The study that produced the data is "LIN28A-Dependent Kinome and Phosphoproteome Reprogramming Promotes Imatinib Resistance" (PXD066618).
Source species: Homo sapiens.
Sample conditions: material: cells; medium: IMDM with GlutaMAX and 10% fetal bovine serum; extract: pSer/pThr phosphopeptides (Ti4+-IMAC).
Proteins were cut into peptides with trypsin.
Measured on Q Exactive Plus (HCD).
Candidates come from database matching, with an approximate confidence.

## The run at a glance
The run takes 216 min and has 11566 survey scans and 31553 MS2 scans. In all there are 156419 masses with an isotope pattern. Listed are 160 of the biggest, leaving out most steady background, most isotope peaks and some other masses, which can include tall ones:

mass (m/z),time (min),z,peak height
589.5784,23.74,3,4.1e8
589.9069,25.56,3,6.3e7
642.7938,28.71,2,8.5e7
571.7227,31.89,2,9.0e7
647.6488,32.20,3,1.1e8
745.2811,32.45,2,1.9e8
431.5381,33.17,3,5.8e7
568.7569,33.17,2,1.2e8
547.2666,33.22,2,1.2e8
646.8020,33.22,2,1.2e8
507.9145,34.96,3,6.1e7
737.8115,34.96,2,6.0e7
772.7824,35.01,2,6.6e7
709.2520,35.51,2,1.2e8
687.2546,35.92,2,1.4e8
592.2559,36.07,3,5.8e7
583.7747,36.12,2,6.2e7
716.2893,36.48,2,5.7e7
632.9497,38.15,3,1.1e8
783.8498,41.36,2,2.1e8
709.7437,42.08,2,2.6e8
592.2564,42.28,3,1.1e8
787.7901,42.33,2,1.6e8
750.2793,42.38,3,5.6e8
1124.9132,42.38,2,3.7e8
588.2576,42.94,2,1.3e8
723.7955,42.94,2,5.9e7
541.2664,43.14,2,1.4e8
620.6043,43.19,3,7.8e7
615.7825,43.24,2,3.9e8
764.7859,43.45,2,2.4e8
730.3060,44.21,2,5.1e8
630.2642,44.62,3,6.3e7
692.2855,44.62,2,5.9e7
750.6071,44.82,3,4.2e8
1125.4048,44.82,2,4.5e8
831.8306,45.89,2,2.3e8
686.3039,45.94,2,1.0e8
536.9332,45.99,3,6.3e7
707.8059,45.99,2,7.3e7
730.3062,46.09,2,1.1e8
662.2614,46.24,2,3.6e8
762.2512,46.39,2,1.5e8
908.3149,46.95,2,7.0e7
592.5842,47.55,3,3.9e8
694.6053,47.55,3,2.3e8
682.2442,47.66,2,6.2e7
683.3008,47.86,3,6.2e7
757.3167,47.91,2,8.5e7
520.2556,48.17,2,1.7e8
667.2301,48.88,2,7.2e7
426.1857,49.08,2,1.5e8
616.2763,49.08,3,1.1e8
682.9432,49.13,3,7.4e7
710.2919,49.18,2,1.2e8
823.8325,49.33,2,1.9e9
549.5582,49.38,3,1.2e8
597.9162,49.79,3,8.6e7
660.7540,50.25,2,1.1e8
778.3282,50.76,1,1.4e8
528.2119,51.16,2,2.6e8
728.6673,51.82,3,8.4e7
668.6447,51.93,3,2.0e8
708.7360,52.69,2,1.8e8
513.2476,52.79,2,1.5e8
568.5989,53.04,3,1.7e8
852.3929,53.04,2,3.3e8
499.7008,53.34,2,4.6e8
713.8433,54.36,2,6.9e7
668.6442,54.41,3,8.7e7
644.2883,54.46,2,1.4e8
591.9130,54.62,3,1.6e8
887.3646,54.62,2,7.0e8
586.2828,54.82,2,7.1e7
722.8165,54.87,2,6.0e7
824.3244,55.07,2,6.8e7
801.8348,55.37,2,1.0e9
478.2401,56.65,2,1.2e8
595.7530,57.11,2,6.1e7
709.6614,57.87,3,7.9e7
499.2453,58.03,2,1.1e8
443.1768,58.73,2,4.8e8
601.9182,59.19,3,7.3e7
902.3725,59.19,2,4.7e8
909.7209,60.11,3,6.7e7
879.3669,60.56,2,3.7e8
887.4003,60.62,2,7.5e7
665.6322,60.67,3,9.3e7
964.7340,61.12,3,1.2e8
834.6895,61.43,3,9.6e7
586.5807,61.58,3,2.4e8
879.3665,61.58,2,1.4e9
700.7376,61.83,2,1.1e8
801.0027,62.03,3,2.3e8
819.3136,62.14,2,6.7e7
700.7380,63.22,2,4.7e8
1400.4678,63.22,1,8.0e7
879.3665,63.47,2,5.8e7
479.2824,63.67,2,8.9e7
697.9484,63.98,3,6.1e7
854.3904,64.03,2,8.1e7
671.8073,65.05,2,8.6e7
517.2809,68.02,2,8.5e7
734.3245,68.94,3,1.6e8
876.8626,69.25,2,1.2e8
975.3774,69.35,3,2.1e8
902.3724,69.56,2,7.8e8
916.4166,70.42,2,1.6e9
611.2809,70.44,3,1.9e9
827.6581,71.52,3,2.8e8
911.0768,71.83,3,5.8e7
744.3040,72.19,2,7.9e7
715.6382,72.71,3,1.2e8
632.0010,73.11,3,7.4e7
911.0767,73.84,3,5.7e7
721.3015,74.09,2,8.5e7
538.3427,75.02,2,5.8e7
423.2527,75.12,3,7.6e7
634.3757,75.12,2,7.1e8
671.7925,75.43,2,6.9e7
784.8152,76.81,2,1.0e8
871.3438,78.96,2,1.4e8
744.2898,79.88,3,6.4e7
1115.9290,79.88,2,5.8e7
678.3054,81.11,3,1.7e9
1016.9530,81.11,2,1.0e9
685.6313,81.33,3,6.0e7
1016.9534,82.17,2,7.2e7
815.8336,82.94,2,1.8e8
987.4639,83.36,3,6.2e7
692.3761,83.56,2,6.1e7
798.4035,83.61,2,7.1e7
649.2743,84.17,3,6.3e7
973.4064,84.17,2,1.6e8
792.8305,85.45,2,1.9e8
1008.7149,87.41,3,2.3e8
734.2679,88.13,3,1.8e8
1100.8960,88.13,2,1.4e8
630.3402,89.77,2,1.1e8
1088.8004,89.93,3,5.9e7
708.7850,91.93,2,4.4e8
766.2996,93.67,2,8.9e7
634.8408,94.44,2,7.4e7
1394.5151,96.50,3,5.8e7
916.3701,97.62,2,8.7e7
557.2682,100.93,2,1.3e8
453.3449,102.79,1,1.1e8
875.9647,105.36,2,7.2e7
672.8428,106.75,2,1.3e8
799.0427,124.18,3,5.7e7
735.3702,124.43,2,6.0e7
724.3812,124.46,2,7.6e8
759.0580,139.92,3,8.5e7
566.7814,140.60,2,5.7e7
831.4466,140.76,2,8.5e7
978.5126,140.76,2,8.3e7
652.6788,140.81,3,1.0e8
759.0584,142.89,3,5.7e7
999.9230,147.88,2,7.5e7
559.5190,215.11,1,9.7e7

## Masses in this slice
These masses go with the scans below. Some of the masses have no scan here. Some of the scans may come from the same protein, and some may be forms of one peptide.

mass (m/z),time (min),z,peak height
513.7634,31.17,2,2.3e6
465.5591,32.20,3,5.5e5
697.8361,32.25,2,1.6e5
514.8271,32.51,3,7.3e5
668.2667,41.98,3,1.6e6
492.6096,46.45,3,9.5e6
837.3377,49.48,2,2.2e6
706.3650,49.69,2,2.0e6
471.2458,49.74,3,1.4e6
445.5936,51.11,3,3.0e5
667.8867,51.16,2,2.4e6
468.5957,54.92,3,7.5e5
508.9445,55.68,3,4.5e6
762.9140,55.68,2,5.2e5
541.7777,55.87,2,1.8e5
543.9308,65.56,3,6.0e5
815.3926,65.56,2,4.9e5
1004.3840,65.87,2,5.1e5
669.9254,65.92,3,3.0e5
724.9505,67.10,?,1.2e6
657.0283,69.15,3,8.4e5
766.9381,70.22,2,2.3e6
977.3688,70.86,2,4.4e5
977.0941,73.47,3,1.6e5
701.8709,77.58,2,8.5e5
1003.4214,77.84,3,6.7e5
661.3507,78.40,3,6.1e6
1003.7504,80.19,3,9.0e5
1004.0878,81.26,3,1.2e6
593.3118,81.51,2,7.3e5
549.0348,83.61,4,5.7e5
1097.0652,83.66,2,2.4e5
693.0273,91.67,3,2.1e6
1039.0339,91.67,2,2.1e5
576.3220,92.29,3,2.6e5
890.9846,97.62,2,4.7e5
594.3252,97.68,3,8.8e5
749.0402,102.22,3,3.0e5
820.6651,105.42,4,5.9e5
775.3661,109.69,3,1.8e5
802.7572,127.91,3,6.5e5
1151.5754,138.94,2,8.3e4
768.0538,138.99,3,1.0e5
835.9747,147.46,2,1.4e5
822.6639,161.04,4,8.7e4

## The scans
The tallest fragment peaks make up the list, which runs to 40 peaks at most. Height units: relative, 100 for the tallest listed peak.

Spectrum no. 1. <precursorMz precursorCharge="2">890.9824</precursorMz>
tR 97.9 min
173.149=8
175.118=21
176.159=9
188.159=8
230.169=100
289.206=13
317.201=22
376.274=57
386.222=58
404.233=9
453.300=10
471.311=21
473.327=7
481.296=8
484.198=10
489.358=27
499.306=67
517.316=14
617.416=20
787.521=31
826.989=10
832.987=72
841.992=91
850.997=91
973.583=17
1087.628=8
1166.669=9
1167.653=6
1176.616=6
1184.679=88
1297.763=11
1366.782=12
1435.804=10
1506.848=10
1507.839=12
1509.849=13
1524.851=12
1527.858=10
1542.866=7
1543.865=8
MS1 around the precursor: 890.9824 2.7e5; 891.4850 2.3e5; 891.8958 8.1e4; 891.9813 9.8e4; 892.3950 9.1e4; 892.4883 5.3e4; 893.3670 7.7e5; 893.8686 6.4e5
Labelled peaks: y1 +K(+229.16) 376.274, y2 +L 489.358, y3 +Q 617.416, y5 +GL 787.521, y7 +GE 973.583, y8 +N 1087.628, y9 +P 1184.679, y10 +L 1297.763, b1 +(+229.16)-S 317.201, b2 +S(+79.97) 484.198, y9-H2O 1166.669, y9-NH3 1167.653, y11-H3PO4 1366.782, b2-H3PO4 386.222, b3-H3PO4 499.306, a1 289.206, parent-H3PO4²⁺ 841.992, tag ion 230.169
Call: (+229.16)-SS(+79.97)LPNGEGLQLK(+229.16) 99%

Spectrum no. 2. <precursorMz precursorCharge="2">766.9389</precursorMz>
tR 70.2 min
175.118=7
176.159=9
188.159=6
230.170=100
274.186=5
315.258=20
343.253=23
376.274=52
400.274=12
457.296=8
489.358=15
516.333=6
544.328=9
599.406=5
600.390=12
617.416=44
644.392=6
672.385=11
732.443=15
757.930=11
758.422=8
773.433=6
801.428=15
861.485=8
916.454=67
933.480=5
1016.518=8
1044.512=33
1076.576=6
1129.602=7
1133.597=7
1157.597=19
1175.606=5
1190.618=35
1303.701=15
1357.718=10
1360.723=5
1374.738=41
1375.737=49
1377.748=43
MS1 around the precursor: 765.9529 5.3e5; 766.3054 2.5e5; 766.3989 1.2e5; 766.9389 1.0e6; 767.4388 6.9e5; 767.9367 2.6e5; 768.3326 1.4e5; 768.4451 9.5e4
Labelled peaks: y1 +K(+229.16) 376.274, y2 +I 489.358, y3 +Q 617.416, y4 +D 732.443, y5 +E 861.485, y7 +SQ 1076.576, y8 +G 1133.597, y9 +G 1190.618, b1 +(+229.16)-L 343.253, b2 +G 400.274, b3 +G 457.296, b4 +S 544.328, b5 +Q 672.385, b6 +E 801.428, b7 +D 916.454, b8 +Q 1044.512, b9 +I 1157.597, y3-H2O 599.406, y3-NH3 600.390, a1 315.258, a4 516.333, a5 644.392, a6 773.433, a8 1016.518, a9 1129.602, parent-H2O²⁺ 757.930, parent-NH3²⁺ 758.422, tag ion 230.170
Call: (+229.16)-LGGSQEDQIK(+229.16) 99%

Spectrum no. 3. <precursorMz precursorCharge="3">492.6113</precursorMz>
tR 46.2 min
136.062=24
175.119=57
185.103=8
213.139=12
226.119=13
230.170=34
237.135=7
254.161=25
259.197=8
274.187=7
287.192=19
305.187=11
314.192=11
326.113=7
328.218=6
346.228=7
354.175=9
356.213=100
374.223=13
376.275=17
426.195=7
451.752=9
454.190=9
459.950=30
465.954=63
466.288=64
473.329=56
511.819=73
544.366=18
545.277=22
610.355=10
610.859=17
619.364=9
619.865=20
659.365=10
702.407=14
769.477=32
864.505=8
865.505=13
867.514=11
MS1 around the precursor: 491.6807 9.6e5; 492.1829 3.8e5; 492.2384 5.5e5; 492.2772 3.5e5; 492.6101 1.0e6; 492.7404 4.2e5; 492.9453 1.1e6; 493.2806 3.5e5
Labelled peaks: y1 +K(+229.16) 376.275, y2 +P 473.329, y3 +A 544.366, y5 +PQ 769.477, y7²⁺ +PR 511.819, b1 +(+229.16)-G 287.192, b2 +S(+79.97) 454.190, b4²⁺ +PR 354.175, b2-H3PO4 356.213, b4-H3PO4²⁺ 305.187, a1 259.197, a2 426.195, parent-H3PO4³⁺ 459.950, int PQ 226.119, int PR 254.161, tag ion 230.170
Call: (+229.16)-GS(+79.97)PRPQAPK(+229.16) 99%

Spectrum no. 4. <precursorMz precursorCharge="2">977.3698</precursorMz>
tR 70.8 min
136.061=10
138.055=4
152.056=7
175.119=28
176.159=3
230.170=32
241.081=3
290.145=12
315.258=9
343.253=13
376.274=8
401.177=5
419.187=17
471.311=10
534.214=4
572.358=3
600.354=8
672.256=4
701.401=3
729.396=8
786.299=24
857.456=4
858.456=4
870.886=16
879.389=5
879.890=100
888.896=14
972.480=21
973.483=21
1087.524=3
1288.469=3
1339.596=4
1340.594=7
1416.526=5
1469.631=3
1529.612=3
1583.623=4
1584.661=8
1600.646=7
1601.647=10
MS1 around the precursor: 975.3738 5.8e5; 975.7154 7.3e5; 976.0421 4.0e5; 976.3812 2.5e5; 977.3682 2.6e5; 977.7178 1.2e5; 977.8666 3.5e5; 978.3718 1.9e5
Labelled peaks: y1 +R 175.119, y2 +D 290.145, y3 +E 419.187, y4 +D 534.214, b1 +(+229.16)-L 343.253, b2 +Q 471.311, b3 +E 600.354, b4 +E 729.396, b5 +Q 857.456, b6 +D 972.480, y3-H2O 401.177, a1 315.258, a3 572.358, a4 701.401, tag ion 230.170, b5+i 858.456, b6+i 973.483
Call: (+229.16)-LQEEQDGGS(+79.97)S(+79.97)DEDR 99%

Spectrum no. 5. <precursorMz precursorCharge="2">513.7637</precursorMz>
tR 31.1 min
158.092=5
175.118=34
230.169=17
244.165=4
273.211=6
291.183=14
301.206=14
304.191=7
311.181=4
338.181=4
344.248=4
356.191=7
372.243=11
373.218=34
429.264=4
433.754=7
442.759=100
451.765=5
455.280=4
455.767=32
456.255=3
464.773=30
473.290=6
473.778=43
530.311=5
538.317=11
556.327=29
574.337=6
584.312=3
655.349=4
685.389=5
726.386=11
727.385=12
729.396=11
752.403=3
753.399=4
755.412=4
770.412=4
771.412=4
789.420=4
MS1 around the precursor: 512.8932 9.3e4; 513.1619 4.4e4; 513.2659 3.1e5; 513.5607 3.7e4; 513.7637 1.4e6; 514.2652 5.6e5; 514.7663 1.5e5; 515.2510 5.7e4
Labelled peaks: y1 +R 175.118, y3 +PT 373.218, b1 +(+229.16)-A 301.206, b2 +A 372.243, b3 +T 473.290, y1-NH3 158.092, y3-NH3 356.191, y4-H3PO4 456.255, b3-H2O 455.280, b4-H3PO4 556.327, a1 273.211, a2 344.248, parent-H3PO4²⁺ 464.773, tag ion 230.169
Call: (+229.16)-AATT(+79.97)PTR 95%

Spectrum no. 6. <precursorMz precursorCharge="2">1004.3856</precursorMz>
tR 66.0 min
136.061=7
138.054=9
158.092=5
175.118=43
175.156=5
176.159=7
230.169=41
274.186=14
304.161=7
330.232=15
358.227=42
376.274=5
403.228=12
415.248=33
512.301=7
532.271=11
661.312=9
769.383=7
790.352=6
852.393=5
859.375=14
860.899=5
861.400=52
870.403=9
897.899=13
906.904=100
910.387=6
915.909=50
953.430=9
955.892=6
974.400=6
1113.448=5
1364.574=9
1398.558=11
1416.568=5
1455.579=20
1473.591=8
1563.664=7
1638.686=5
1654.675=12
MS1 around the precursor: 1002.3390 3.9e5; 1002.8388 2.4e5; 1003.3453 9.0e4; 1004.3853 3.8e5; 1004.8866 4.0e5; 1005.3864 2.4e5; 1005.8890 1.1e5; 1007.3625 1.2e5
Labelled peaks: y1 +R 175.118, y2 +E 304.161, y3 +V 403.228, y4 +E 532.271, y5 +E 661.312, y6 +E 790.352, b1 +(+229.16)-Q 358.227, b2 +G 415.248, b3 +P 512.301, b5 +PC(+57.02) 769.383, y1-NH3 158.092, y7-H3PO4 859.375, y8-H3PO4 974.400, b7-H3PO4 953.430, a1 330.232, tag ion 230.169
Call: (+229.16)-QGPPC(+57.02)S(+79.97)DS(+79.97)EEEVER 99%

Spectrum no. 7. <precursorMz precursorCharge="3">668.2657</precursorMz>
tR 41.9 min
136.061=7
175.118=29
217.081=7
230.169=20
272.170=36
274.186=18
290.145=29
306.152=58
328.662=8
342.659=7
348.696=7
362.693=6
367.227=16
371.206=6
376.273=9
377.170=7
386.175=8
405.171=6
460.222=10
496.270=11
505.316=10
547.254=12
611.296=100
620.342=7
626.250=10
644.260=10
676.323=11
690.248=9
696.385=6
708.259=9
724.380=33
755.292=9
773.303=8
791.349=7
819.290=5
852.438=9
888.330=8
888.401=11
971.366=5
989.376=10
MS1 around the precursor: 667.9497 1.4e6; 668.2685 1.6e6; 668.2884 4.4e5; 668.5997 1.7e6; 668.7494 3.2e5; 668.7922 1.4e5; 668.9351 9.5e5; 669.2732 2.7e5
Labelled peaks: y1 +R 175.118, y2 +D 290.145, y3 +D 405.171, b1 +(+229.16)-H 367.227, b2 +E 496.270, b3 +D 611.296, b3²⁺ 306.152, b4 +L 724.380, b4²⁺ 362.693, b5 +Q 852.438, y6-H3PO4 708.259, a4 696.385, int TD 217.081, tag ion 230.169
Call: (+229.16)-HEDLQTDES(+79.97)SM(+15.99)DDR 55%; else (+229.16)-HEDLQTDESS(+79.97)M(+15.99)DDR 35%

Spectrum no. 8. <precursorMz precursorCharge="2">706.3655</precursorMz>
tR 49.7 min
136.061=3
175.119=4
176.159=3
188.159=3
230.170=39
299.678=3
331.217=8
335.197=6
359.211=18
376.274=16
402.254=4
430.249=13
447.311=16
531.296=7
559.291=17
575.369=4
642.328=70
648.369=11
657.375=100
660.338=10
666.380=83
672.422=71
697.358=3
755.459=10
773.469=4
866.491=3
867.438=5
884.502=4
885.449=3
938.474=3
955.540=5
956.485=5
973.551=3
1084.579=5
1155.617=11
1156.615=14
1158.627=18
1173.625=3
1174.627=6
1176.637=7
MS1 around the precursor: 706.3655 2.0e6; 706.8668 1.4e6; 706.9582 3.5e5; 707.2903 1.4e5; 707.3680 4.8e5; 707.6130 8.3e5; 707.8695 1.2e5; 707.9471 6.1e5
Labelled peaks: y1 +K(+229.16) 376.274, y2 +A 447.311, y3 +Q 575.369, y4 +P 672.422, b1 +(+229.16)-E 359.211, b2 +A 430.249, b3 +E 559.291, y5-H3PO4 755.459, y6-H3PO4 884.502, y7-H3PO4 955.540, b4-H3PO4 642.328, b6-H3PO4 867.438, b7-H3PO4 938.474, a1 331.217, a2 402.254, a3 531.296, parent-H3PO4²⁺ 657.375, parent-H2O²⁺ 697.358, tag ion 230.170
Call: (+229.16)-EAET(+79.97)PQAK(+229.16) 99%

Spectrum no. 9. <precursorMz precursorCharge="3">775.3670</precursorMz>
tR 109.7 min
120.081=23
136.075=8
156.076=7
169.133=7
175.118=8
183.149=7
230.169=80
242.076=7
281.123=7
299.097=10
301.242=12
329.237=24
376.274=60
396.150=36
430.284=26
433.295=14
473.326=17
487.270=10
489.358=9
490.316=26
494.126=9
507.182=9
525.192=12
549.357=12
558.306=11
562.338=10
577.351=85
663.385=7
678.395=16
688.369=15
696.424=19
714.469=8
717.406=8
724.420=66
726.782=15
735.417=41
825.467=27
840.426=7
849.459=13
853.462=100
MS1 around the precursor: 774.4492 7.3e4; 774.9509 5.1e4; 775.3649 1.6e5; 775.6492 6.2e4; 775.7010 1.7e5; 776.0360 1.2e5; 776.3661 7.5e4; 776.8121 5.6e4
Labelled peaks: y1 +K(+229.16) 376.274, y2 +N 490.316, y4 +TS 678.395, y5 +G 735.417, y6 +N 849.459, b1 +(+229.16)-V 329.237, b2 +T 430.284, b3 +F 577.351, b4 +F 724.420, b5 +E 853.462, y5-H2O 717.406, a1 301.242, a3 549.357, a4 696.424, a5 825.467, int PGS(+79.97)GD 494.126, immonium F 120.081, tag ion 230.169
Call: (+229.16)-VTFFEPGS(+79.97)GDENGTSNK(+229.16) 99%

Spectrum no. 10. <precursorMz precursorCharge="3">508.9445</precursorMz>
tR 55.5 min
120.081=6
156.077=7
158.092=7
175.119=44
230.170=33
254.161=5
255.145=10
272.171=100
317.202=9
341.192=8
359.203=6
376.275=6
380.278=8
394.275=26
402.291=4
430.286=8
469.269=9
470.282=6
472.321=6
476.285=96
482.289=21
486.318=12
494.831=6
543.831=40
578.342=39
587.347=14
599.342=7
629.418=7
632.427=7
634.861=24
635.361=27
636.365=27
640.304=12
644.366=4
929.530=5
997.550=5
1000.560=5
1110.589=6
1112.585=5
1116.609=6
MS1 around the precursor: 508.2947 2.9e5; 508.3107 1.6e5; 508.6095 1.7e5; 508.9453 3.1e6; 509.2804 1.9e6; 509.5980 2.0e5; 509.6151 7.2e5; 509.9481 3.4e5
Labelled peaks: y1 +R 175.119, y2 +P 272.171, b1 +(+229.16)-S 317.202, b2 +I 430.286, b3²⁺ +K(+229.16) 394.275, b5²⁺ +PS 486.318, b6²⁺ +D 543.831, y1-NH3 158.092, y2-H2O 254.161, y2-NH3 255.145, y3-H3PO4 341.192, y6-H3PO4 640.304, b7-H3PO4²⁺ 578.342, a2 402.291, parent-H3PO4³⁺ 476.285, tag ion 230.170
Call: (+229.16)-SIK(+229.16)PSDS(+79.97)PR 99%

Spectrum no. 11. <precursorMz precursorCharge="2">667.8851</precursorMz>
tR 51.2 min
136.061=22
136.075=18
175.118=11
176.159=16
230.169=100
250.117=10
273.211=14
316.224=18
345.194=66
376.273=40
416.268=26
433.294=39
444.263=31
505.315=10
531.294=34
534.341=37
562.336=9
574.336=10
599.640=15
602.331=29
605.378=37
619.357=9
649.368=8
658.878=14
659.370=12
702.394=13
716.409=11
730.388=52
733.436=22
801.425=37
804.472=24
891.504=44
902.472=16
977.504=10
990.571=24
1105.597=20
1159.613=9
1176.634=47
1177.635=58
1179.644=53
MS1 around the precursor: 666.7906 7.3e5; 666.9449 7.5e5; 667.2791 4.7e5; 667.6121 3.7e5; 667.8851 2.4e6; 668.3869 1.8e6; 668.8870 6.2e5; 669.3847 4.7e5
Labelled peaks: y1 +K(+229.16) 376.273, y2 +G 433.294, y3 +T 534.341, y4 +A 605.378, y5 +Q 733.436, y6 +A 804.472, y7 +S 891.504, y8 +V 990.571, b1 +(+229.16)-D 345.194, b2 +V 444.263, b3 +S 531.294, b4 +A 602.331, b5 +Q 730.388, b6 +A 801.425, b7 +T 902.472, y5-NH3 716.409, a2 416.268, a4 574.336, a5 702.394, parent-H2O²⁺ 658.878, parent-NH3²⁺ 659.370, tag ion 230.169
Call: (+229.16)-DVSAQATGK(+229.16) 99%

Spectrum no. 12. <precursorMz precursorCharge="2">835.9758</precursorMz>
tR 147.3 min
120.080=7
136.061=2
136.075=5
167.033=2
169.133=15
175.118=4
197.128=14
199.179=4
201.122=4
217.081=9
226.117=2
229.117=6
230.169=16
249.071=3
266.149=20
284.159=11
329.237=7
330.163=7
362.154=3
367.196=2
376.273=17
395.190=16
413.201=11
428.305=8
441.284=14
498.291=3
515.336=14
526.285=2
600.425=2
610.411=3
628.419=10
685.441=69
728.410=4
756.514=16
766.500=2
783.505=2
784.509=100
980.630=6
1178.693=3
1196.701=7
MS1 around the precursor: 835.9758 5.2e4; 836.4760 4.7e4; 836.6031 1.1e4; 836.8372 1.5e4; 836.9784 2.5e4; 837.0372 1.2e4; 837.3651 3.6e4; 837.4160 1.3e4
Labelled peaks: y2 +DD 249.071, y3 +L 362.154, b1 +(+229.16)-V 329.237, b2 +V 428.305, b3 +S 515.336, b4 +I 628.419, b5 +G 685.441, b6 +V 784.509, b8 +PV 980.630, b10 +SE 1196.701, b4-H2O 610.411, b6-H2O 766.500, b10-H2O 1178.693, a4 600.425, a6 756.514, int VP-CO 169.133, int VP 197.128, int SI 201.122, int SE 217.081, int LD 229.117, int PVS-H2O 266.149, int PVS 284.159, int SEL 330.163, int PVSE 413.201, int PVSEL 526.285, tag ion 230.169
Call: (+229.16)-VVSIGVPVSELLDD 99%

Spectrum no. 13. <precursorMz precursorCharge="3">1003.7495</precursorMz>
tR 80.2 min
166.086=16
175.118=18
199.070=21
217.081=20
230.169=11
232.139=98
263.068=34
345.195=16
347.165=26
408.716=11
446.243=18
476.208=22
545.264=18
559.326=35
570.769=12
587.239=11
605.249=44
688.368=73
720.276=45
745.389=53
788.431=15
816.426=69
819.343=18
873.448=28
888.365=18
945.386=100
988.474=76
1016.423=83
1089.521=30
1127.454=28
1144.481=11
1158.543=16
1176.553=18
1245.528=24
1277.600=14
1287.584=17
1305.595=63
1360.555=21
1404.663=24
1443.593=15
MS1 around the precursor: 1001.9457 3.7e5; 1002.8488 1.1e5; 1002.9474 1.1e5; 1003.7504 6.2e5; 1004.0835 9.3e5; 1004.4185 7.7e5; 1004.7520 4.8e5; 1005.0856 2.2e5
Labelled peaks: y1 +R 175.118, y2 +G 232.139, y3 +N(+0.98) 347.165, y4 +E 476.208, y5 +E 605.249, y6 +D 720.276, y7 +V 819.343, b1 +(+229.16)-D 345.195, b2 +T 446.243, b3 +L 559.326, b4 +E 688.368, b5 +G 745.389, b6 +A 816.426, b7 +G 873.448, b8 +D 988.474, b9 +T 1089.521, b10 +S 1176.553, b11 +E 1305.595, b12 +V 1404.663, y5-H2O 587.239, y8-H2O 888.365, y9-H2O 945.386, y10-H2O 1016.423, y11-H2O 1144.481, y12-H3PO4 1245.528, y13-H3PO4 1360.555, b10-H2O 1158.543, b11-H2O 1287.584, a6 788.431, a11 1277.600, int DT-H2O 199.070, int DT 217.081, int M(+15.99)D 263.068, tag ion 230.169
Call: (+229.16)-DTLEGAGDTSEVM(+15.99)DT(+79.97)QAGSVDEEN(+0.98)GR 90%

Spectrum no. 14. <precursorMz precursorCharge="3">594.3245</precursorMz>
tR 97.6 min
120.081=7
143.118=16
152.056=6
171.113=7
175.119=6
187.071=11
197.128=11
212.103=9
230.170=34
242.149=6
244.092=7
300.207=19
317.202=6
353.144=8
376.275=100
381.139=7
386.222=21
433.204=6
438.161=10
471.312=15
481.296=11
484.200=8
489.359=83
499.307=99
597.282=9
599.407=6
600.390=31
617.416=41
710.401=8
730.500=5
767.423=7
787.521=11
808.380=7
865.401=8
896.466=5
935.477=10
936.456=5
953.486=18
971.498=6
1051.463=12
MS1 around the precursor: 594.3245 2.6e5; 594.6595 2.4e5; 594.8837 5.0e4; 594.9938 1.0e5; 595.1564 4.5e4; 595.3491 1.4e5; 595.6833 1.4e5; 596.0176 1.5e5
The same neutral mass as scan 1, at another charge and at about the same time. Shared peaks include that scan's b1, b2, y1, y2, y3 and y5.
Labelled peaks: y1 +K(+229.16) 376.275, y2 +L 489.359, y3 +Q 617.416, y4 +L 730.500, y5 +G 787.521, b1 +(+229.16)-S 317.202, b2 +S(+79.97) 484.200, b3 +L 597.282, b5 +PN 808.380, b6 +G 865.401, b8 +EG 1051.463, y3-H2O 599.407, y3-NH3 600.390, b2-H3PO4 386.222, b3-H3PO4 499.307, b5-H3PO4 710.401, b6-H3PO4 767.423, b7-H3PO4 896.466, b8-H3PO4 953.486, int GL-CO 143.118, int GL 171.113, int GE 187.071, int PN 212.103, int LQ 242.149, int GEG 244.092, tag ion 230.170
Call: (+229.16)-SS(+79.97)LPNGEGLQLK(+229.16) 95%

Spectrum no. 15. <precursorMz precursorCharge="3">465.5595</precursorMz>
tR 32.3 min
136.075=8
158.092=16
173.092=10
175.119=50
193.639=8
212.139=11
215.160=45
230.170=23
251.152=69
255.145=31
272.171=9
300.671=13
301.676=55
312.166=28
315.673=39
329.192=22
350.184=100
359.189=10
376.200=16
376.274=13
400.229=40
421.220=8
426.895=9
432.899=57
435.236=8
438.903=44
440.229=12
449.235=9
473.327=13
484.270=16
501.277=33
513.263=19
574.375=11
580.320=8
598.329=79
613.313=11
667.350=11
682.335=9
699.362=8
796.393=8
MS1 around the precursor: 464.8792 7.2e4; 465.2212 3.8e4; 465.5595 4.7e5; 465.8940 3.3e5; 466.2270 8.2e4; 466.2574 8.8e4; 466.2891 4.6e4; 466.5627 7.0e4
Labelled peaks: y1 +R 175.119, y2 +P 272.171, y3 +G 329.192, y4 +A 400.229, y5 +T 501.277, y6 +P 598.329, b1²⁺ +(+229.16)-R 193.639, b2²⁺ +D 251.152, b3²⁺ +E 315.673, y1-NH3 158.092, y2-NH3 255.145, y3-NH3 312.166, y6-H2O 580.320, y7-H3PO4 667.350, y8-H3PO4 796.393, b2-NH3 484.270, b3-NH3 613.313, b4-H3PO4 699.362, b4-H3PO4²⁺ 350.184, b6-H3PO4²⁺ 449.235, b8-H3PO4²⁺ 513.263, parent-H3PO4³⁺ 432.899, int TA 173.092, tag ion 230.170
Call: (+229.16)-RDES(+79.97)PTAGPR 99%

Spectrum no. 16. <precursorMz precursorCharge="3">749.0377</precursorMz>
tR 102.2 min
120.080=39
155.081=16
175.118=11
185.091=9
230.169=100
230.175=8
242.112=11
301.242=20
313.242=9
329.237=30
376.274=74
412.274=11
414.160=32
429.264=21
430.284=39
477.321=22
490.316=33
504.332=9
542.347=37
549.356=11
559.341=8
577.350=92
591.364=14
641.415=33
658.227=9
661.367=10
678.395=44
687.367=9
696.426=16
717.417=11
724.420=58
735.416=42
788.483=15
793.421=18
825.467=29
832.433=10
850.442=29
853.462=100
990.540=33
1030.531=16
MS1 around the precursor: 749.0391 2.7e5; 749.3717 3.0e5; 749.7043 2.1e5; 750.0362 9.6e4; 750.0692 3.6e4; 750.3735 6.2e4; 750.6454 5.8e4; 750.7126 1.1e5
Against scan 9, this peptide measures about 78.99 Da lighter. Shared peaks include that scan's b2, b3, b4, b5, y1, y2, y4 and y5.
Labelled peaks: y1 +K(+229.16) 376.274, y2 +N 490.316, y4 +TS 678.395, y5 +G 735.416, y6 +N(+0.98) 850.442, b1 +(+229.16)-V 329.237, b2 +T 430.284, b3 +F 577.350, b4 +F 724.420, b5 +E 853.462, y4-NH3 661.367, y6-H2O 832.433, b2-H2O 412.274, b3-H2O 559.341, a1 301.242, a3 549.356, a4 696.426, a5 825.467, int PG 155.081, int PGS 242.112, int PGSGD 414.160, immonium F 120.080, tag ion 230.169
Call: (+229.16)-VTFFEPGSGDEN(+0.98)GTSNK(+229.16) 90%; else (+229.16)-VTFFEPGSGDEN(+0.98)GSTNK(+229.16) 5%

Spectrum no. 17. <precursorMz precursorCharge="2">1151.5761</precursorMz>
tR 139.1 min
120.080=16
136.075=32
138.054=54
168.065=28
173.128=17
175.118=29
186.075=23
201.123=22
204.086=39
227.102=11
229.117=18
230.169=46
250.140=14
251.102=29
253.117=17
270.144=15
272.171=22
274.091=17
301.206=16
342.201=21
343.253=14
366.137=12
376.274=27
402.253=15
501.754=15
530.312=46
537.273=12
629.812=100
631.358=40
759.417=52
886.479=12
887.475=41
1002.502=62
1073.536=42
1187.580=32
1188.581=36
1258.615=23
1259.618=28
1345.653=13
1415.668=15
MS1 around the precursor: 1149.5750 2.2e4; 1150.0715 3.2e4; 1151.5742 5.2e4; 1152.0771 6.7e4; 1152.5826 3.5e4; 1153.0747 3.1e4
Labelled peaks: y2 +SF 253.117, y13 1415.668, b1 +(+229.16)-A 301.206, b2 +T 402.253, b4 +GA 530.312, b5 +T 631.358, b6 +Q 759.417, b7 +Q 887.475, b8 +D 1002.502, b9 +A 1073.536, b10 +N 1187.580, b11 +A 1258.615, b12 +S 1345.653, int SL-CO 173.128, int SL 201.123, int LD 229.117, int YS 251.102, int LLD 342.201, immonium F 120.080, immonium Y 136.075, tag ion 230.169, b10+i 1188.581, b11+i 1259.618
Call: (+229.16)-ATGATQQDANASSLLDIYSF 99%

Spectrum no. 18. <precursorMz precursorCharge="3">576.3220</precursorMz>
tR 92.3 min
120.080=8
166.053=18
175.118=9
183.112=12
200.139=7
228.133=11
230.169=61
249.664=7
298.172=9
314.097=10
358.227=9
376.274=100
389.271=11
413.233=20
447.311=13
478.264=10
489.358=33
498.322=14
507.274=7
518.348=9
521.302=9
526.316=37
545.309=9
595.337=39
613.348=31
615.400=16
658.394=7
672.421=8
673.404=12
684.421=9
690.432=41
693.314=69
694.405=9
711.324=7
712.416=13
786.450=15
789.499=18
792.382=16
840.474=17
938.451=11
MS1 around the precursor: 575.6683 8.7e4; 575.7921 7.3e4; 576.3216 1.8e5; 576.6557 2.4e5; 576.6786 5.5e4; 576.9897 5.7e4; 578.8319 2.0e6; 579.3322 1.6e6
Labelled peaks: y1 +K(+229.16) 376.274, y2 +I 489.358, y4 +NS 690.432, y5 +V 789.499, b5 711.324, b7 +VQ 938.451, y4-H2O 672.421, y4-NH3 673.404, b3-H3PO4 413.233, b4-H3PO4 526.316, b5-H3PO4 613.348, b5-H2O 693.314, b6-H3PO4 712.416, b6-H2O 792.382, b7-H3PO4 840.474, int VQ-CO 200.139, int VQ 228.133, tag ion 230.169
Call: (+229.16)-GGS(+79.97)ISVQVNSIK(+229.16) 99%

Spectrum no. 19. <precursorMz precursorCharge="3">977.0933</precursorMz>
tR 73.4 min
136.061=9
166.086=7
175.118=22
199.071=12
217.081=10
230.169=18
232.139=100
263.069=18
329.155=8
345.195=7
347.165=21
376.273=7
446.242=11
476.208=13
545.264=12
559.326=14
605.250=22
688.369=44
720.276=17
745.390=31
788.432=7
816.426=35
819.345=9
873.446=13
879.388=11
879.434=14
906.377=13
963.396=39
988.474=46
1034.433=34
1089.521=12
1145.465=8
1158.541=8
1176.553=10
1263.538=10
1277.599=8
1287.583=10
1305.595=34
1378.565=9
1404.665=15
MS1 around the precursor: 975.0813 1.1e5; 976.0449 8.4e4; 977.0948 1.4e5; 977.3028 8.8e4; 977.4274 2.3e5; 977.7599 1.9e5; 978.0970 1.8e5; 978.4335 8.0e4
Against scan 13, the neutral mass is about 79.97 Da lighter. The peaks in common include that scan's b12, y1, y2, y3, y4, y5, y6 and y7.
Labelled peaks: y1 +R 175.118, y2 +G 232.139, y3 +N(+0.98) 347.165, y4 +E 476.208, y5 +E 605.250, y6 +D 720.276, y7 +V 819.345, y8 +S 906.377, y9 +G 963.396, y10 +A 1034.433, y12 +TQ 1263.538, y13 +D 1378.565, b1 +(+229.16)-D 345.195, b2 +T 446.242, b3 +L 559.326, b4 +E 688.369, b5 +G 745.390, b6 +A 816.426, b7 +G 873.446, b8 +D 988.474, b9 +T 1089.521, b10 +S 1176.553, b11 +E 1305.595, b12 +V 1404.665, y3-H2O 329.155, y11-NH3 1145.465, b10-H2O 1158.541, b11-H2O 1287.583, a6 788.432, a11 1277.599, int DT-H2O 199.071, int DT 217.081, int M(+15.99)D 263.069, tag ion 230.169
Call: (+229.16)-DTLEGAGDTSEVM(+15.99)DTQAGSVDEEN(+0.98)GR 99%

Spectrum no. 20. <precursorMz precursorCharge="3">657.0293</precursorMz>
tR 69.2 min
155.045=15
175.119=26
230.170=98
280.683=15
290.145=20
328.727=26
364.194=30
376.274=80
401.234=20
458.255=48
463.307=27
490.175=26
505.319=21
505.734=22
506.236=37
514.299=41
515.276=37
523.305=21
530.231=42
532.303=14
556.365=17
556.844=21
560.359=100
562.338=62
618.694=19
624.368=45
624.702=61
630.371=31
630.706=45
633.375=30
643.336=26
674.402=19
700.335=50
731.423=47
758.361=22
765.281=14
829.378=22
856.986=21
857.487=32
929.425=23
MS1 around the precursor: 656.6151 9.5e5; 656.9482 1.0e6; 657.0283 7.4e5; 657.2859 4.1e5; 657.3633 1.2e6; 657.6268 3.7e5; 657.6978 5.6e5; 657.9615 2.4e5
Labelled peaks: y1 +K(+229.16) 376.274, y2 +S 463.307, y3 +P 560.359, y3²⁺ 280.683, y4 +N 674.402, y5 +G 731.423, b2-H3PO4²⁺ 328.727, b5-H3PO4²⁺ 514.299, parent-H3PO4³⁺ 624.368, tag ion 230.170, parent-H3PO4³⁺+i 624.702
Call: (+229.16)-K(+229.16)S(+79.97)QENLGNPSK(+229.16) 99%

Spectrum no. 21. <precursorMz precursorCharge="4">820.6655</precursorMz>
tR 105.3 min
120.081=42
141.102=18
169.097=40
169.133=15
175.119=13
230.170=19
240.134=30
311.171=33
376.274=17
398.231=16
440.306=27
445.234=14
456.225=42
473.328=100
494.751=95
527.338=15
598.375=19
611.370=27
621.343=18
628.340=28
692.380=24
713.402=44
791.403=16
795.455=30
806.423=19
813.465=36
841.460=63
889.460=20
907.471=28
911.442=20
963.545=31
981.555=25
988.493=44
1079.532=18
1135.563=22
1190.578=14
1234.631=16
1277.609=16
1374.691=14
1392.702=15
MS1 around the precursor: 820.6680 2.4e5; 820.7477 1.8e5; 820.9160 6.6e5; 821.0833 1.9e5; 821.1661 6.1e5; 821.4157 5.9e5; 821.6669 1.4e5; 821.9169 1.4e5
Labelled peaks: y1 +K(+229.16) 376.274, y2 +P 473.328, y6 911.442, y6²⁺ 456.225, y8 +PA 1079.532, b2 +(+229.16)-PI 440.306, b3 +S 527.338, b4 +A 598.375, b5 +D 713.402, b6 +Q 841.460, b7 +M(+15.99) 988.493, b8 +F 1135.563, b9 +V 1234.631, b11 +SA 1392.702, y6-H3PO4 813.465, y8-H3PO4 981.555, b11-H2O 1374.691, int AP-CO 141.102, int AP 169.097, int APA 240.134, int PVN 311.171, immonium F 120.081, tag ion 230.170
Call: (+229.16)-PISADQM(+15.99)FVSAPVNSTAPAAPAPSSS(+79.97)PK(+229.16) 70%; else (+229.16)-PISADQM(+15.99)FVSAPVNSTAPAAPAPSS(+79.97)SPK(+229.16) 10%; else (+229.16)-PISADQM(+15.99)FVSAPVNSTAPAAPAPS(+79.97)SSPK(+229.16) 5%

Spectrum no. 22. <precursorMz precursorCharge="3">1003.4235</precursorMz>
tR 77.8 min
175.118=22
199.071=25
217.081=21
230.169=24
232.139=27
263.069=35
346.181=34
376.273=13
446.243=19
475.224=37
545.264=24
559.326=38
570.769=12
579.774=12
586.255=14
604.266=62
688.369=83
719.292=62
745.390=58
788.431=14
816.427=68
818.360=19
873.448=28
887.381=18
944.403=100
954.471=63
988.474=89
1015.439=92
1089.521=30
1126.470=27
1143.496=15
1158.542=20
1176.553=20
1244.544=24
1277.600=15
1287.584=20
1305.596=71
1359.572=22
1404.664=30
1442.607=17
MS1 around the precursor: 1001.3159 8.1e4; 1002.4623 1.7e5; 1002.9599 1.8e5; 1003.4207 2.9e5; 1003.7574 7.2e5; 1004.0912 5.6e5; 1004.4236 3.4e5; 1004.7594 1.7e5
Compared with scan 13, this peptide measures about 0.98 Da lighter. Recurring here: that scan's b7, b8, b9, b10, b11, b12, y1 and y2. Moved by the same mass: scan 13's y3 to 346.181, y4 to 475.224, y5 to 604.266, y6 to 719.292, y7 to 818.360.
Labelled peaks: y1 +R 175.118, y2 +G 232.139, y3 +N 346.181, y4 +E 475.224, y5 +E 604.266, y6 +D 719.292, y7 +V 818.360, b2 +(+229.16)-DT 446.243, b3 +L 559.326, b4 +E 688.369, b5 +G 745.390, b6 +A 816.427, b7 +G 873.448, b8 +D 988.474, b9 +T 1089.521, b10 +S 1176.553, b11 +E 1305.596, b12 +V 1404.664, y5-H2O 586.255, y8-H3PO4 887.381, y9-H3PO4 944.403, y10-H3PO4 1015.439, y11-H3PO4 1143.496, y12-H3PO4 1244.544, y13-H3PO4 1359.572, b10-H2O 1158.542, b11-H2O 1287.584, a6 788.431, a11 1277.600, int DT-H2O 199.071, int DT 217.081, int M(+15.99)D 263.069, tag ion 230.169
Call: (+229.16)-DTLEGAGDTSEVM(+15.99)DTQAGS(+79.97)VDEENGR 99%

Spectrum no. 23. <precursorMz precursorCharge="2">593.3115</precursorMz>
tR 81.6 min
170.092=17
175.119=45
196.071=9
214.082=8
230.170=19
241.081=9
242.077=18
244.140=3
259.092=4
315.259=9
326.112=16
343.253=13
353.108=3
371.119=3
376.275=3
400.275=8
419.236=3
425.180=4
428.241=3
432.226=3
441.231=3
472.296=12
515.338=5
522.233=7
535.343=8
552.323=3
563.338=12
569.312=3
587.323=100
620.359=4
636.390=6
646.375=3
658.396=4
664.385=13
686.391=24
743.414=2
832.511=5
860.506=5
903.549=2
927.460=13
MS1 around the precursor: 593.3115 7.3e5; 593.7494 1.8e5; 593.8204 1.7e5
Labelled peaks: y1 +R 175.119, y2 +C(+47.98) 326.112, y3 +V 425.180, y4 +P 522.233, b1 +(+229.16)-L 343.253, b2 +G 400.275, b3 +Y 563.338, b4 +T 664.385, b6 +PV 860.506, b4-H2O 646.375, a1 315.259, a3 535.343, a4 636.390, a6 832.511, tag ion 230.170
Call: (+229.16)-LGYTPVC(+47.98)R 90%

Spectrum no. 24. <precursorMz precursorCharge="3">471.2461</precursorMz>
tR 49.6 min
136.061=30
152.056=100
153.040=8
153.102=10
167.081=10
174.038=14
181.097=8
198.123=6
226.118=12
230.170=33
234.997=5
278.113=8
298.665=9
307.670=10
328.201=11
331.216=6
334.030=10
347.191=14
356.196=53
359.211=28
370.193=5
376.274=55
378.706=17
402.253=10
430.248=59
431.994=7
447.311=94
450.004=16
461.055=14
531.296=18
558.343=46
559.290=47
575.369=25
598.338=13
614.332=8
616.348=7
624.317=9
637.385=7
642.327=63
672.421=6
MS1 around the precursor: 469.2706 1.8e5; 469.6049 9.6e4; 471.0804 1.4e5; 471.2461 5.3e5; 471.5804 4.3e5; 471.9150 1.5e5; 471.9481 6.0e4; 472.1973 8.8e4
Same neutral mass as scan 8, in a different charge state and at about the same time. The peaks in common include scan 8's b1, b2, b3, y1, y2, y3 and y4.
Labelled peaks: y1 +K(+229.16) 376.274, y2 +A 447.311, y3 +Q 575.369, y4 +P 672.421, b1 +(+229.16)-E 359.211, b2 +A 430.248, b3 +E 559.290, y3-NH3 558.343, y4-NH3²⁺ 328.201, b4-H3PO4 642.327, a1 331.216, a2 402.253, a3 531.296, int PQ-CO 198.123, int PQ 226.118, tag ion 230.170
Call: (+229.16)-EAET(+79.97)PQAK(+229.16) 99%

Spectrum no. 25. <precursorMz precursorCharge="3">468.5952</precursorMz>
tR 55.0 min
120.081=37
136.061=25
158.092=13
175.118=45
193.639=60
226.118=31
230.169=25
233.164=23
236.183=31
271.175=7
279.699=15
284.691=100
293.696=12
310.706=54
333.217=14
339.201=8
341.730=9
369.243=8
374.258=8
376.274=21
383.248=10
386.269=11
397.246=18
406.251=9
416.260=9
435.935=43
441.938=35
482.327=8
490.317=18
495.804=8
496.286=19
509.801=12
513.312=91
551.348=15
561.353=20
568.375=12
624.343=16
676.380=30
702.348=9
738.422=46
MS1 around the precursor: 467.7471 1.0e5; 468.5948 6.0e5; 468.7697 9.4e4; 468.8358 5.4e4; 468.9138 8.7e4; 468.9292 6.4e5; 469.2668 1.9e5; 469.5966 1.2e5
Labelled peaks: y1 +R 175.118, y3 +QI 416.260, y4 +P 513.312, y6 +PQ 738.422, b1 +(+229.16)-R 386.269, b1²⁺ 193.639, y1-NH3 158.092, y2-NH3 271.175, y4-NH3 496.286, y5-NH3 624.343, b2-NH3 482.327, b3-H3PO4 568.375, b3-H3PO4²⁺ 284.691, b4-H3PO4²⁺ 333.217, b5-H3PO4²⁺ 397.246, b7-H3PO4²⁺ 509.801, parent-H3PO4³⁺ 435.935, int PQ 226.118, int PQI 339.201, tag ion 230.169
Call: (+229.16)-RLS(+79.97)PQPQIR 99%

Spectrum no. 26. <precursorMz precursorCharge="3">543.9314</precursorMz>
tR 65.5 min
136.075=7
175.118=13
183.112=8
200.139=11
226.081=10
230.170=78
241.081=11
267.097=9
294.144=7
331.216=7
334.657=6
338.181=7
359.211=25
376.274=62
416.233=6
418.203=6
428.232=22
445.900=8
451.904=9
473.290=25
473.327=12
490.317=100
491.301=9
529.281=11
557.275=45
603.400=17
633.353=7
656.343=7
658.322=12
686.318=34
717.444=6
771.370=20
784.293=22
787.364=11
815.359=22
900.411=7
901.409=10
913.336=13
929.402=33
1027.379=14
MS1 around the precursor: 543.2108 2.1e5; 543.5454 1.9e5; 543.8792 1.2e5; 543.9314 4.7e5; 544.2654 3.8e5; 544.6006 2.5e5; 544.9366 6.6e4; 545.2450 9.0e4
Labelled peaks: y1 +K(+229.16) 376.274, y2 +N 490.317, y3 +L 603.400, y4 +N 717.444, b1 +(+229.16)-E 359.211, b4 +S(+79.97)EE 784.293, b5 +E 913.336, b6 +N 1027.379, y2-NH3 473.290, b2-H3PO4 428.232, b3-H3PO4 557.275, b4-H3PO4 686.318, b5-H3PO4 815.359, b6-H3PO4 929.402, a1 331.216, tag ion 230.170
Call: (+229.16)-ES(+79.97)EEENLNK(+229.16) 99%

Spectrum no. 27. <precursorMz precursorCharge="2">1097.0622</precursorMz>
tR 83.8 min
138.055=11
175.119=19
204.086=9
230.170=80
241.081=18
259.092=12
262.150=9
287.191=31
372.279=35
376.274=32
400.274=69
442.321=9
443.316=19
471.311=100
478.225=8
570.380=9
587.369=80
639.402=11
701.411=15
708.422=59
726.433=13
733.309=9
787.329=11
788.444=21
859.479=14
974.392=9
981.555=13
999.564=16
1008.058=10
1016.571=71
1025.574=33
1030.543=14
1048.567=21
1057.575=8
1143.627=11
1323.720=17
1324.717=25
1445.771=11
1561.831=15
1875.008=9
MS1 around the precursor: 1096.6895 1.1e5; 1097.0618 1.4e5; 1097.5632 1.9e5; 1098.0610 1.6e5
Labelled peaks: y1 +K(+229.16) 376.274, y3 +PN 587.369, y4 +N 701.411, y5 +S 788.444, y6 +A 859.479, y8 +GN 1030.543, y9 +L 1143.627, b1 +(+229.16)-G 287.191, b2 +I 400.274, b3 +A 471.311, b5 +PA 639.402, y11-CH4SO 1323.720, b6-H3PO4 708.422, a2 372.279, a3 443.316, tag ion 230.170, y11-CH4SO+i 1324.717
Call: (+229.16)-GIAPAS(+79.97)PM(+15.99)LGNASNPNK(+229.16) 99%

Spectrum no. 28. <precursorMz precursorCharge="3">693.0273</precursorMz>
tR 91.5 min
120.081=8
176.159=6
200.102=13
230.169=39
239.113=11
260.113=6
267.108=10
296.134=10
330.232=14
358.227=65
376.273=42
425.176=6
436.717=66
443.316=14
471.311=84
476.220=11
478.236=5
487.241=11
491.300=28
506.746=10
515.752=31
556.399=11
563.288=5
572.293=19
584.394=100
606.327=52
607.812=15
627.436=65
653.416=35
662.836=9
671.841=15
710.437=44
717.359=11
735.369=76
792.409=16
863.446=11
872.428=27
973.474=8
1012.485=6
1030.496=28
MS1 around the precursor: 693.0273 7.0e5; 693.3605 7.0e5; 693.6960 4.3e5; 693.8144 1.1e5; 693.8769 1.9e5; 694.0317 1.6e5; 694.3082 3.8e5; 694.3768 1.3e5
Labelled peaks: y1 +K(+229.16) 376.273, y2 +D 491.300, y3 +D 606.327, y4 +E 735.369, y5 +H 872.428, y5²⁺ 436.717, y6 +T 973.474, y6²⁺ 487.241, y7 +G 1030.496, y7²⁺ 515.752, y8²⁺ +I 572.293, y9²⁺ +A 607.812, b1 +(+229.16)-Q 358.227, b2 +L 471.311, b3 +L 584.394, b5 +C(+47.98)G 792.409, b6 +A 863.446, y4-H2O 717.359, y6-H2O²⁺ 478.236, y7-H2O 1012.485, y7-H2O²⁺ 506.746, y8-H2O²⁺ 563.288, a1 330.232, a2 443.316, a3 556.399, int GAA 200.102, int TH 239.113, int HE 267.108, int GTH 296.134, int GTHE 425.176, tag ion 230.169
Call: (+229.16)-QLLC(+47.98)GAAIGTHEDDK(+229.16) 90%

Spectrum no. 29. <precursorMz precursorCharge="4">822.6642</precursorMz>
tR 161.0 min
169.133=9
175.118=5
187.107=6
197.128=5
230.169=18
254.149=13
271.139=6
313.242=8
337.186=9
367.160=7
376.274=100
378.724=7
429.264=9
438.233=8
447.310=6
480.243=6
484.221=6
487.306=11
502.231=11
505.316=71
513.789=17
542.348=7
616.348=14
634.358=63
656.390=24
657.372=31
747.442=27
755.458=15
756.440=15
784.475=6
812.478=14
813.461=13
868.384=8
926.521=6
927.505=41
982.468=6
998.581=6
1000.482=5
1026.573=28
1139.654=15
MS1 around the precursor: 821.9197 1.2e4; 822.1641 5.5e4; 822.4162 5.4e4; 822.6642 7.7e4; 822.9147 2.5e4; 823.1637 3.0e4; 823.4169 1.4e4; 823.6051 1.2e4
Labelled peaks: no ion series assigned
Call: no reliable match

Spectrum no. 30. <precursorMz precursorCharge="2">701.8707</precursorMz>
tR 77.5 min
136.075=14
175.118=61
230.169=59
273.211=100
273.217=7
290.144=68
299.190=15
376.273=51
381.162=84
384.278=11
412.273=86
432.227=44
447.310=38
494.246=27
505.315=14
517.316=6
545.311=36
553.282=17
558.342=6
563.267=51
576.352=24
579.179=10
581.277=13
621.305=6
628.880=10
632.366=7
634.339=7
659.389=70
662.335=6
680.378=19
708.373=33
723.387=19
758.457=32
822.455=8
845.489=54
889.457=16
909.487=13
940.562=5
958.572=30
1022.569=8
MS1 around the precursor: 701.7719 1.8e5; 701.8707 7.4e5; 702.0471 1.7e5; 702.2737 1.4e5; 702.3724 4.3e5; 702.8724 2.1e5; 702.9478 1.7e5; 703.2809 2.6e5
Labelled peaks: y1 +K(+229.16) 376.273, y2 +A 447.310, y3 +E 576.352, y4 +M(+15.99) 723.387, y5 +V 822.455, y6 +S 909.487, y7 +L 1022.569, b1 +(+229.16)-C(+47.98) 381.162, b2 +L 494.246, b3 +S 581.277, y3-H2O 558.342, y4-CH4SO 659.389, y5-CH4SO 758.457, y6-CH4SO 845.489, y7-CH4SO 958.572, b3-H2O 563.267, b4-H2O 662.335, a3 553.282, tag ion 230.169
Call: (+229.16)-C(+47.98)LSVM(+15.99)EAK(+229.16) 90%

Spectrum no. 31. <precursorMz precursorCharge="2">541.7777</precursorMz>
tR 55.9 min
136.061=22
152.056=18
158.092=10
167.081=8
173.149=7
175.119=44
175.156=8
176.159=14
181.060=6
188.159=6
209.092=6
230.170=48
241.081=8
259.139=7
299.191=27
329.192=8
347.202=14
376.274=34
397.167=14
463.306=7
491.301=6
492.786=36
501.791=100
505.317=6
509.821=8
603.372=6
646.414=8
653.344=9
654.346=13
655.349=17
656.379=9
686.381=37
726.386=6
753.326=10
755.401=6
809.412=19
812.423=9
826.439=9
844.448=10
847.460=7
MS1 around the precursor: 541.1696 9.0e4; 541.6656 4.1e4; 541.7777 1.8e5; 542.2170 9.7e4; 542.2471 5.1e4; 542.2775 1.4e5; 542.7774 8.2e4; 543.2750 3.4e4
Labelled peaks: y1 +R 175.119, y3 +AT 347.202, y6 +PLE 686.381, b1 +(+229.16)-S(+79.97) 397.167, y1-NH3 158.092, y2-NH3 259.139, y3-H2O 329.192, parent-H3PO4²⁺ 492.786, tag ion 230.170
Call: (+229.16)-S(+79.97)PLEATR 98%

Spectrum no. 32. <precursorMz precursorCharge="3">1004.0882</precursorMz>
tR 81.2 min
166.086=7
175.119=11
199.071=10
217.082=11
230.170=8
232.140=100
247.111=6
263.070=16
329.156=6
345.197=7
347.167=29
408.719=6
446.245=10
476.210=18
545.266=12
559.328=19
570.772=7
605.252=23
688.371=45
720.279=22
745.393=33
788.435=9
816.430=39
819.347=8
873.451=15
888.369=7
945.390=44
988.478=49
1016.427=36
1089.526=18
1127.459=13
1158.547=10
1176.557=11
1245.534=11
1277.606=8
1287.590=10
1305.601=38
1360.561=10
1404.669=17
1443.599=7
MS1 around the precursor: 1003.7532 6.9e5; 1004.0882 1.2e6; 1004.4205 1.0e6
Labelled peaks: y1 +R 175.119, y2 +G 232.140, y3 +N(+0.98) 347.167, y4 +E 476.210, y5 +E 605.252, y6 +D 720.279, y7 +V 819.347, b1 +(+229.16)-D 345.197, b2 +T 446.245, b3 +L 559.328, b4 +E 688.371, b5 +G 745.393, b6 +A 816.430, b7 +G 873.451, b8 +D 988.478, b9 +T 1089.526, b10 +S 1176.557, b11 +E 1305.601, b12 +V 1404.669, y3-H2O 329.156, y8-H2O 888.369, y9-H2O 945.390, y10-H2O 1016.427, y12-H3PO4 1245.534, y13-H3PO4 1360.561, b10-H2O 1158.547, b11-H2O 1287.590, a6 788.435, a11 1277.606, int DT-H2O 199.071, int DT 217.082, int VM(+15.99) 247.111, int M(+15.99)D 263.070, tag ion 230.170
Call: (+229.16)-DTLEGAGDTSEVM(+15.99)DT(+79.97)QAGSVDEEN(+0.98)GR picked at isotope +1 90%

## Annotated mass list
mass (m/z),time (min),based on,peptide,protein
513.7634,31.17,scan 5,(+229.16)-AATT(+79.97)PTR,NOLC1
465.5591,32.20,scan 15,(+229.16)-RDES(+79.97)PTAGPR,NFATC1
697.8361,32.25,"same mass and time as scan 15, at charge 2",(+229.16)-RDES(+79.97)PTAGPR,NFATC1
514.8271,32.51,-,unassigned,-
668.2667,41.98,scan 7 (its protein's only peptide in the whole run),(+229.16)-HEDLQTDES(+79.97)SM(+15.99)DDR (site uncertain),RANBP10 (rests on one peptide)
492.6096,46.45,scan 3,(+229.16)-GS(+79.97)PRPQAPK(+229.16),NOLC1
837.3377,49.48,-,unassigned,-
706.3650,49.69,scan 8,(+229.16)-EAET(+79.97)PQAK(+229.16),NOLC1
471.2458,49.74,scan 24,(+229.16)-EAET(+79.97)PQAK(+229.16),NOLC1
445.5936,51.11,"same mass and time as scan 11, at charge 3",(+229.16)-DVSAQATGK(+229.16),AARS1
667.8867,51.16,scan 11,(+229.16)-DVSAQATGK(+229.16),AARS1
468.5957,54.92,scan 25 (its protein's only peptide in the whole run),(+229.16)-RLS(+79.97)PQPQIR,CCDC14 (rests on one peptide)
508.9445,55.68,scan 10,(+229.16)-SIK(+229.16)PSDS(+79.97)PR,ZNF592
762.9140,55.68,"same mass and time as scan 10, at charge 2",(+229.16)-SIK(+229.16)PSDS(+79.97)PR,ZNF592
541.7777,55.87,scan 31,(+229.16)-S(+79.97)PLEATR,ZNF592
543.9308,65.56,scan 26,(+229.16)-ES(+79.97)EEENLNK(+229.16),STAU1
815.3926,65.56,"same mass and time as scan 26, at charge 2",(+229.16)-ES(+79.97)EEENLNK(+229.16),STAU1
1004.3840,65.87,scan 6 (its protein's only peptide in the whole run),(+229.16)-QGPPC(+57.02)S(+79.97)DS(+79.97)EEEVER,RRP8 (rests on one peptide)
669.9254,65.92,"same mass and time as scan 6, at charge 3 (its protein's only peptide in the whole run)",(+229.16)-QGPPC(+57.02)S(+79.97)DS(+79.97)EEEVER,RRP8 (rests on one peptide)
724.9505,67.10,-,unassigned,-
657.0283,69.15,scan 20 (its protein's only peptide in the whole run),(+229.16)-K(+229.16)S(+79.97)QENLGNPSK(+229.16),FAM234A (rests on one peptide)
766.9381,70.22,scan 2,(+229.16)-LGGSQEDQIK(+229.16),TALDO1
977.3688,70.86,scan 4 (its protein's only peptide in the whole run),(+229.16)-LQEEQDGGS(+79.97)S(+79.97)DEDR,DHX34 (rests on one peptide)
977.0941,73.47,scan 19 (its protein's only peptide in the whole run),(+229.16)-DTLEGAGDTSEVM(+15.99)DTQAGSVDEEN(+0.98)GR,ASH2L (rests on one peptide)
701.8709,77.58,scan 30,(+229.16)-C(+47.98)LSVM(+15.99)EAK(+229.16),AARS1
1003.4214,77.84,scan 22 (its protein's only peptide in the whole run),(+229.16)-DTLEGAGDTSEVM(+15.99)DTQAGS(+79.97)VDEENGR,ASH2L (rests on one peptide)
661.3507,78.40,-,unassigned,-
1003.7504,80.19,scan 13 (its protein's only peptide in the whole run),(+229.16)-DTLEGAGDTSEVM(+15.99)DT(+79.97)QAGSVDEEN(+0.98)GR,ASH2L (rests on one peptide)
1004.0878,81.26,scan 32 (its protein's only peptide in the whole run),(+229.16)-DTLEGAGDTSEVM(+15.99)DT(+79.97)QAGSVDEEN(+0.98)GR picked at isotope +1,ASH2L (rests on one peptide)
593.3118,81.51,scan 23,(+229.16)-LGYTPVC(+47.98)R,PAFAH1B3
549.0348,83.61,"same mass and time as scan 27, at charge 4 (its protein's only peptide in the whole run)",(+229.16)-GIAPAS(+79.97)PM(+15.99)LGNASNPNK(+229.16),MARK3 (rests on one peptide)
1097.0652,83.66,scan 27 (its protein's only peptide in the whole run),(+229.16)-GIAPAS(+79.97)PM(+15.99)LGNASNPNK(+229.16),MARK3 (rests on one peptide)
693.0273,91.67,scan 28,(+229.16)-QLLC(+47.98)GAAIGTHEDDK(+229.16),IMPDH2
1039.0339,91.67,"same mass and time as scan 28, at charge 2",(+229.16)-QLLC(+47.98)GAAIGTHEDDK(+229.16),IMPDH2
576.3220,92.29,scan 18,(+229.16)-GGS(+79.97)ISVQVNSIK(+229.16),NOLC1
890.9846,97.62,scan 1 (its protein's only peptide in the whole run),(+229.16)-SS(+79.97)LPNGEGLQLK(+229.16),PPM1H (rests on one peptide)
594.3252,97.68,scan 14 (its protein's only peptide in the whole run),(+229.16)-SS(+79.97)LPNGEGLQLK(+229.16),PPM1H (rests on one peptide)
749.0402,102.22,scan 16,(+229.16)-VTFFEPGSGDEN(+0.98)GTSNK(+229.16),STAU1
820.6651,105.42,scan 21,(+229.16)-PISADQM(+15.99)FVSAPVNSTAPAAPAPSSS(+79.97)PK(+229.16) (site uncertain),ZNF592
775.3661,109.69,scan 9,(+229.16)-VTFFEPGS(+79.97)GDENGTSNK(+229.16),STAU1
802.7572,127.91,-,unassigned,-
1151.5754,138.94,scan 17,(+229.16)-ATGATQQDANASSLLDIYSF,NOLC1
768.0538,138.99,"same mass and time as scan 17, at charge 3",(+229.16)-ATGATQQDANASSLLDIYSF,NOLC1
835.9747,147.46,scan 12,(+229.16)-VVSIGVPVSELLDD,AARS1
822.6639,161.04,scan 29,unassigned,-

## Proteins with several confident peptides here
- Scans 3, 5, 8, 17, 18 and 24: 5 peptides of Nucleolar and coiled-body phosphoprotein 1 (NOLC1, Q14978). These scans cover residues 37-56, 256-262, 537-545, 594-601 and 684-695 of its 699 residues.
- Scans 9, 16 and 26: 2 peptides of Double-stranded RNA-binding protein Staufen homolog 1 (STAU1, O95793). These scans cover residues 175-183 and 383-399 of its 577 residues.
- Scans 10, 21 and 31: 3 peptides of Zinc finger protein 592 (ZNF592, Q92610). These scans cover residues 334-340, 342-350 and 655-682 of its 1267 residues.
- Scans 11, 12 and 30: 3 peptides of Alanine--tRNA ligase, cytoplasmic (AARS1, P49588). These scans cover residues 696-709, 773-780 and 935-943 of its 968 residues.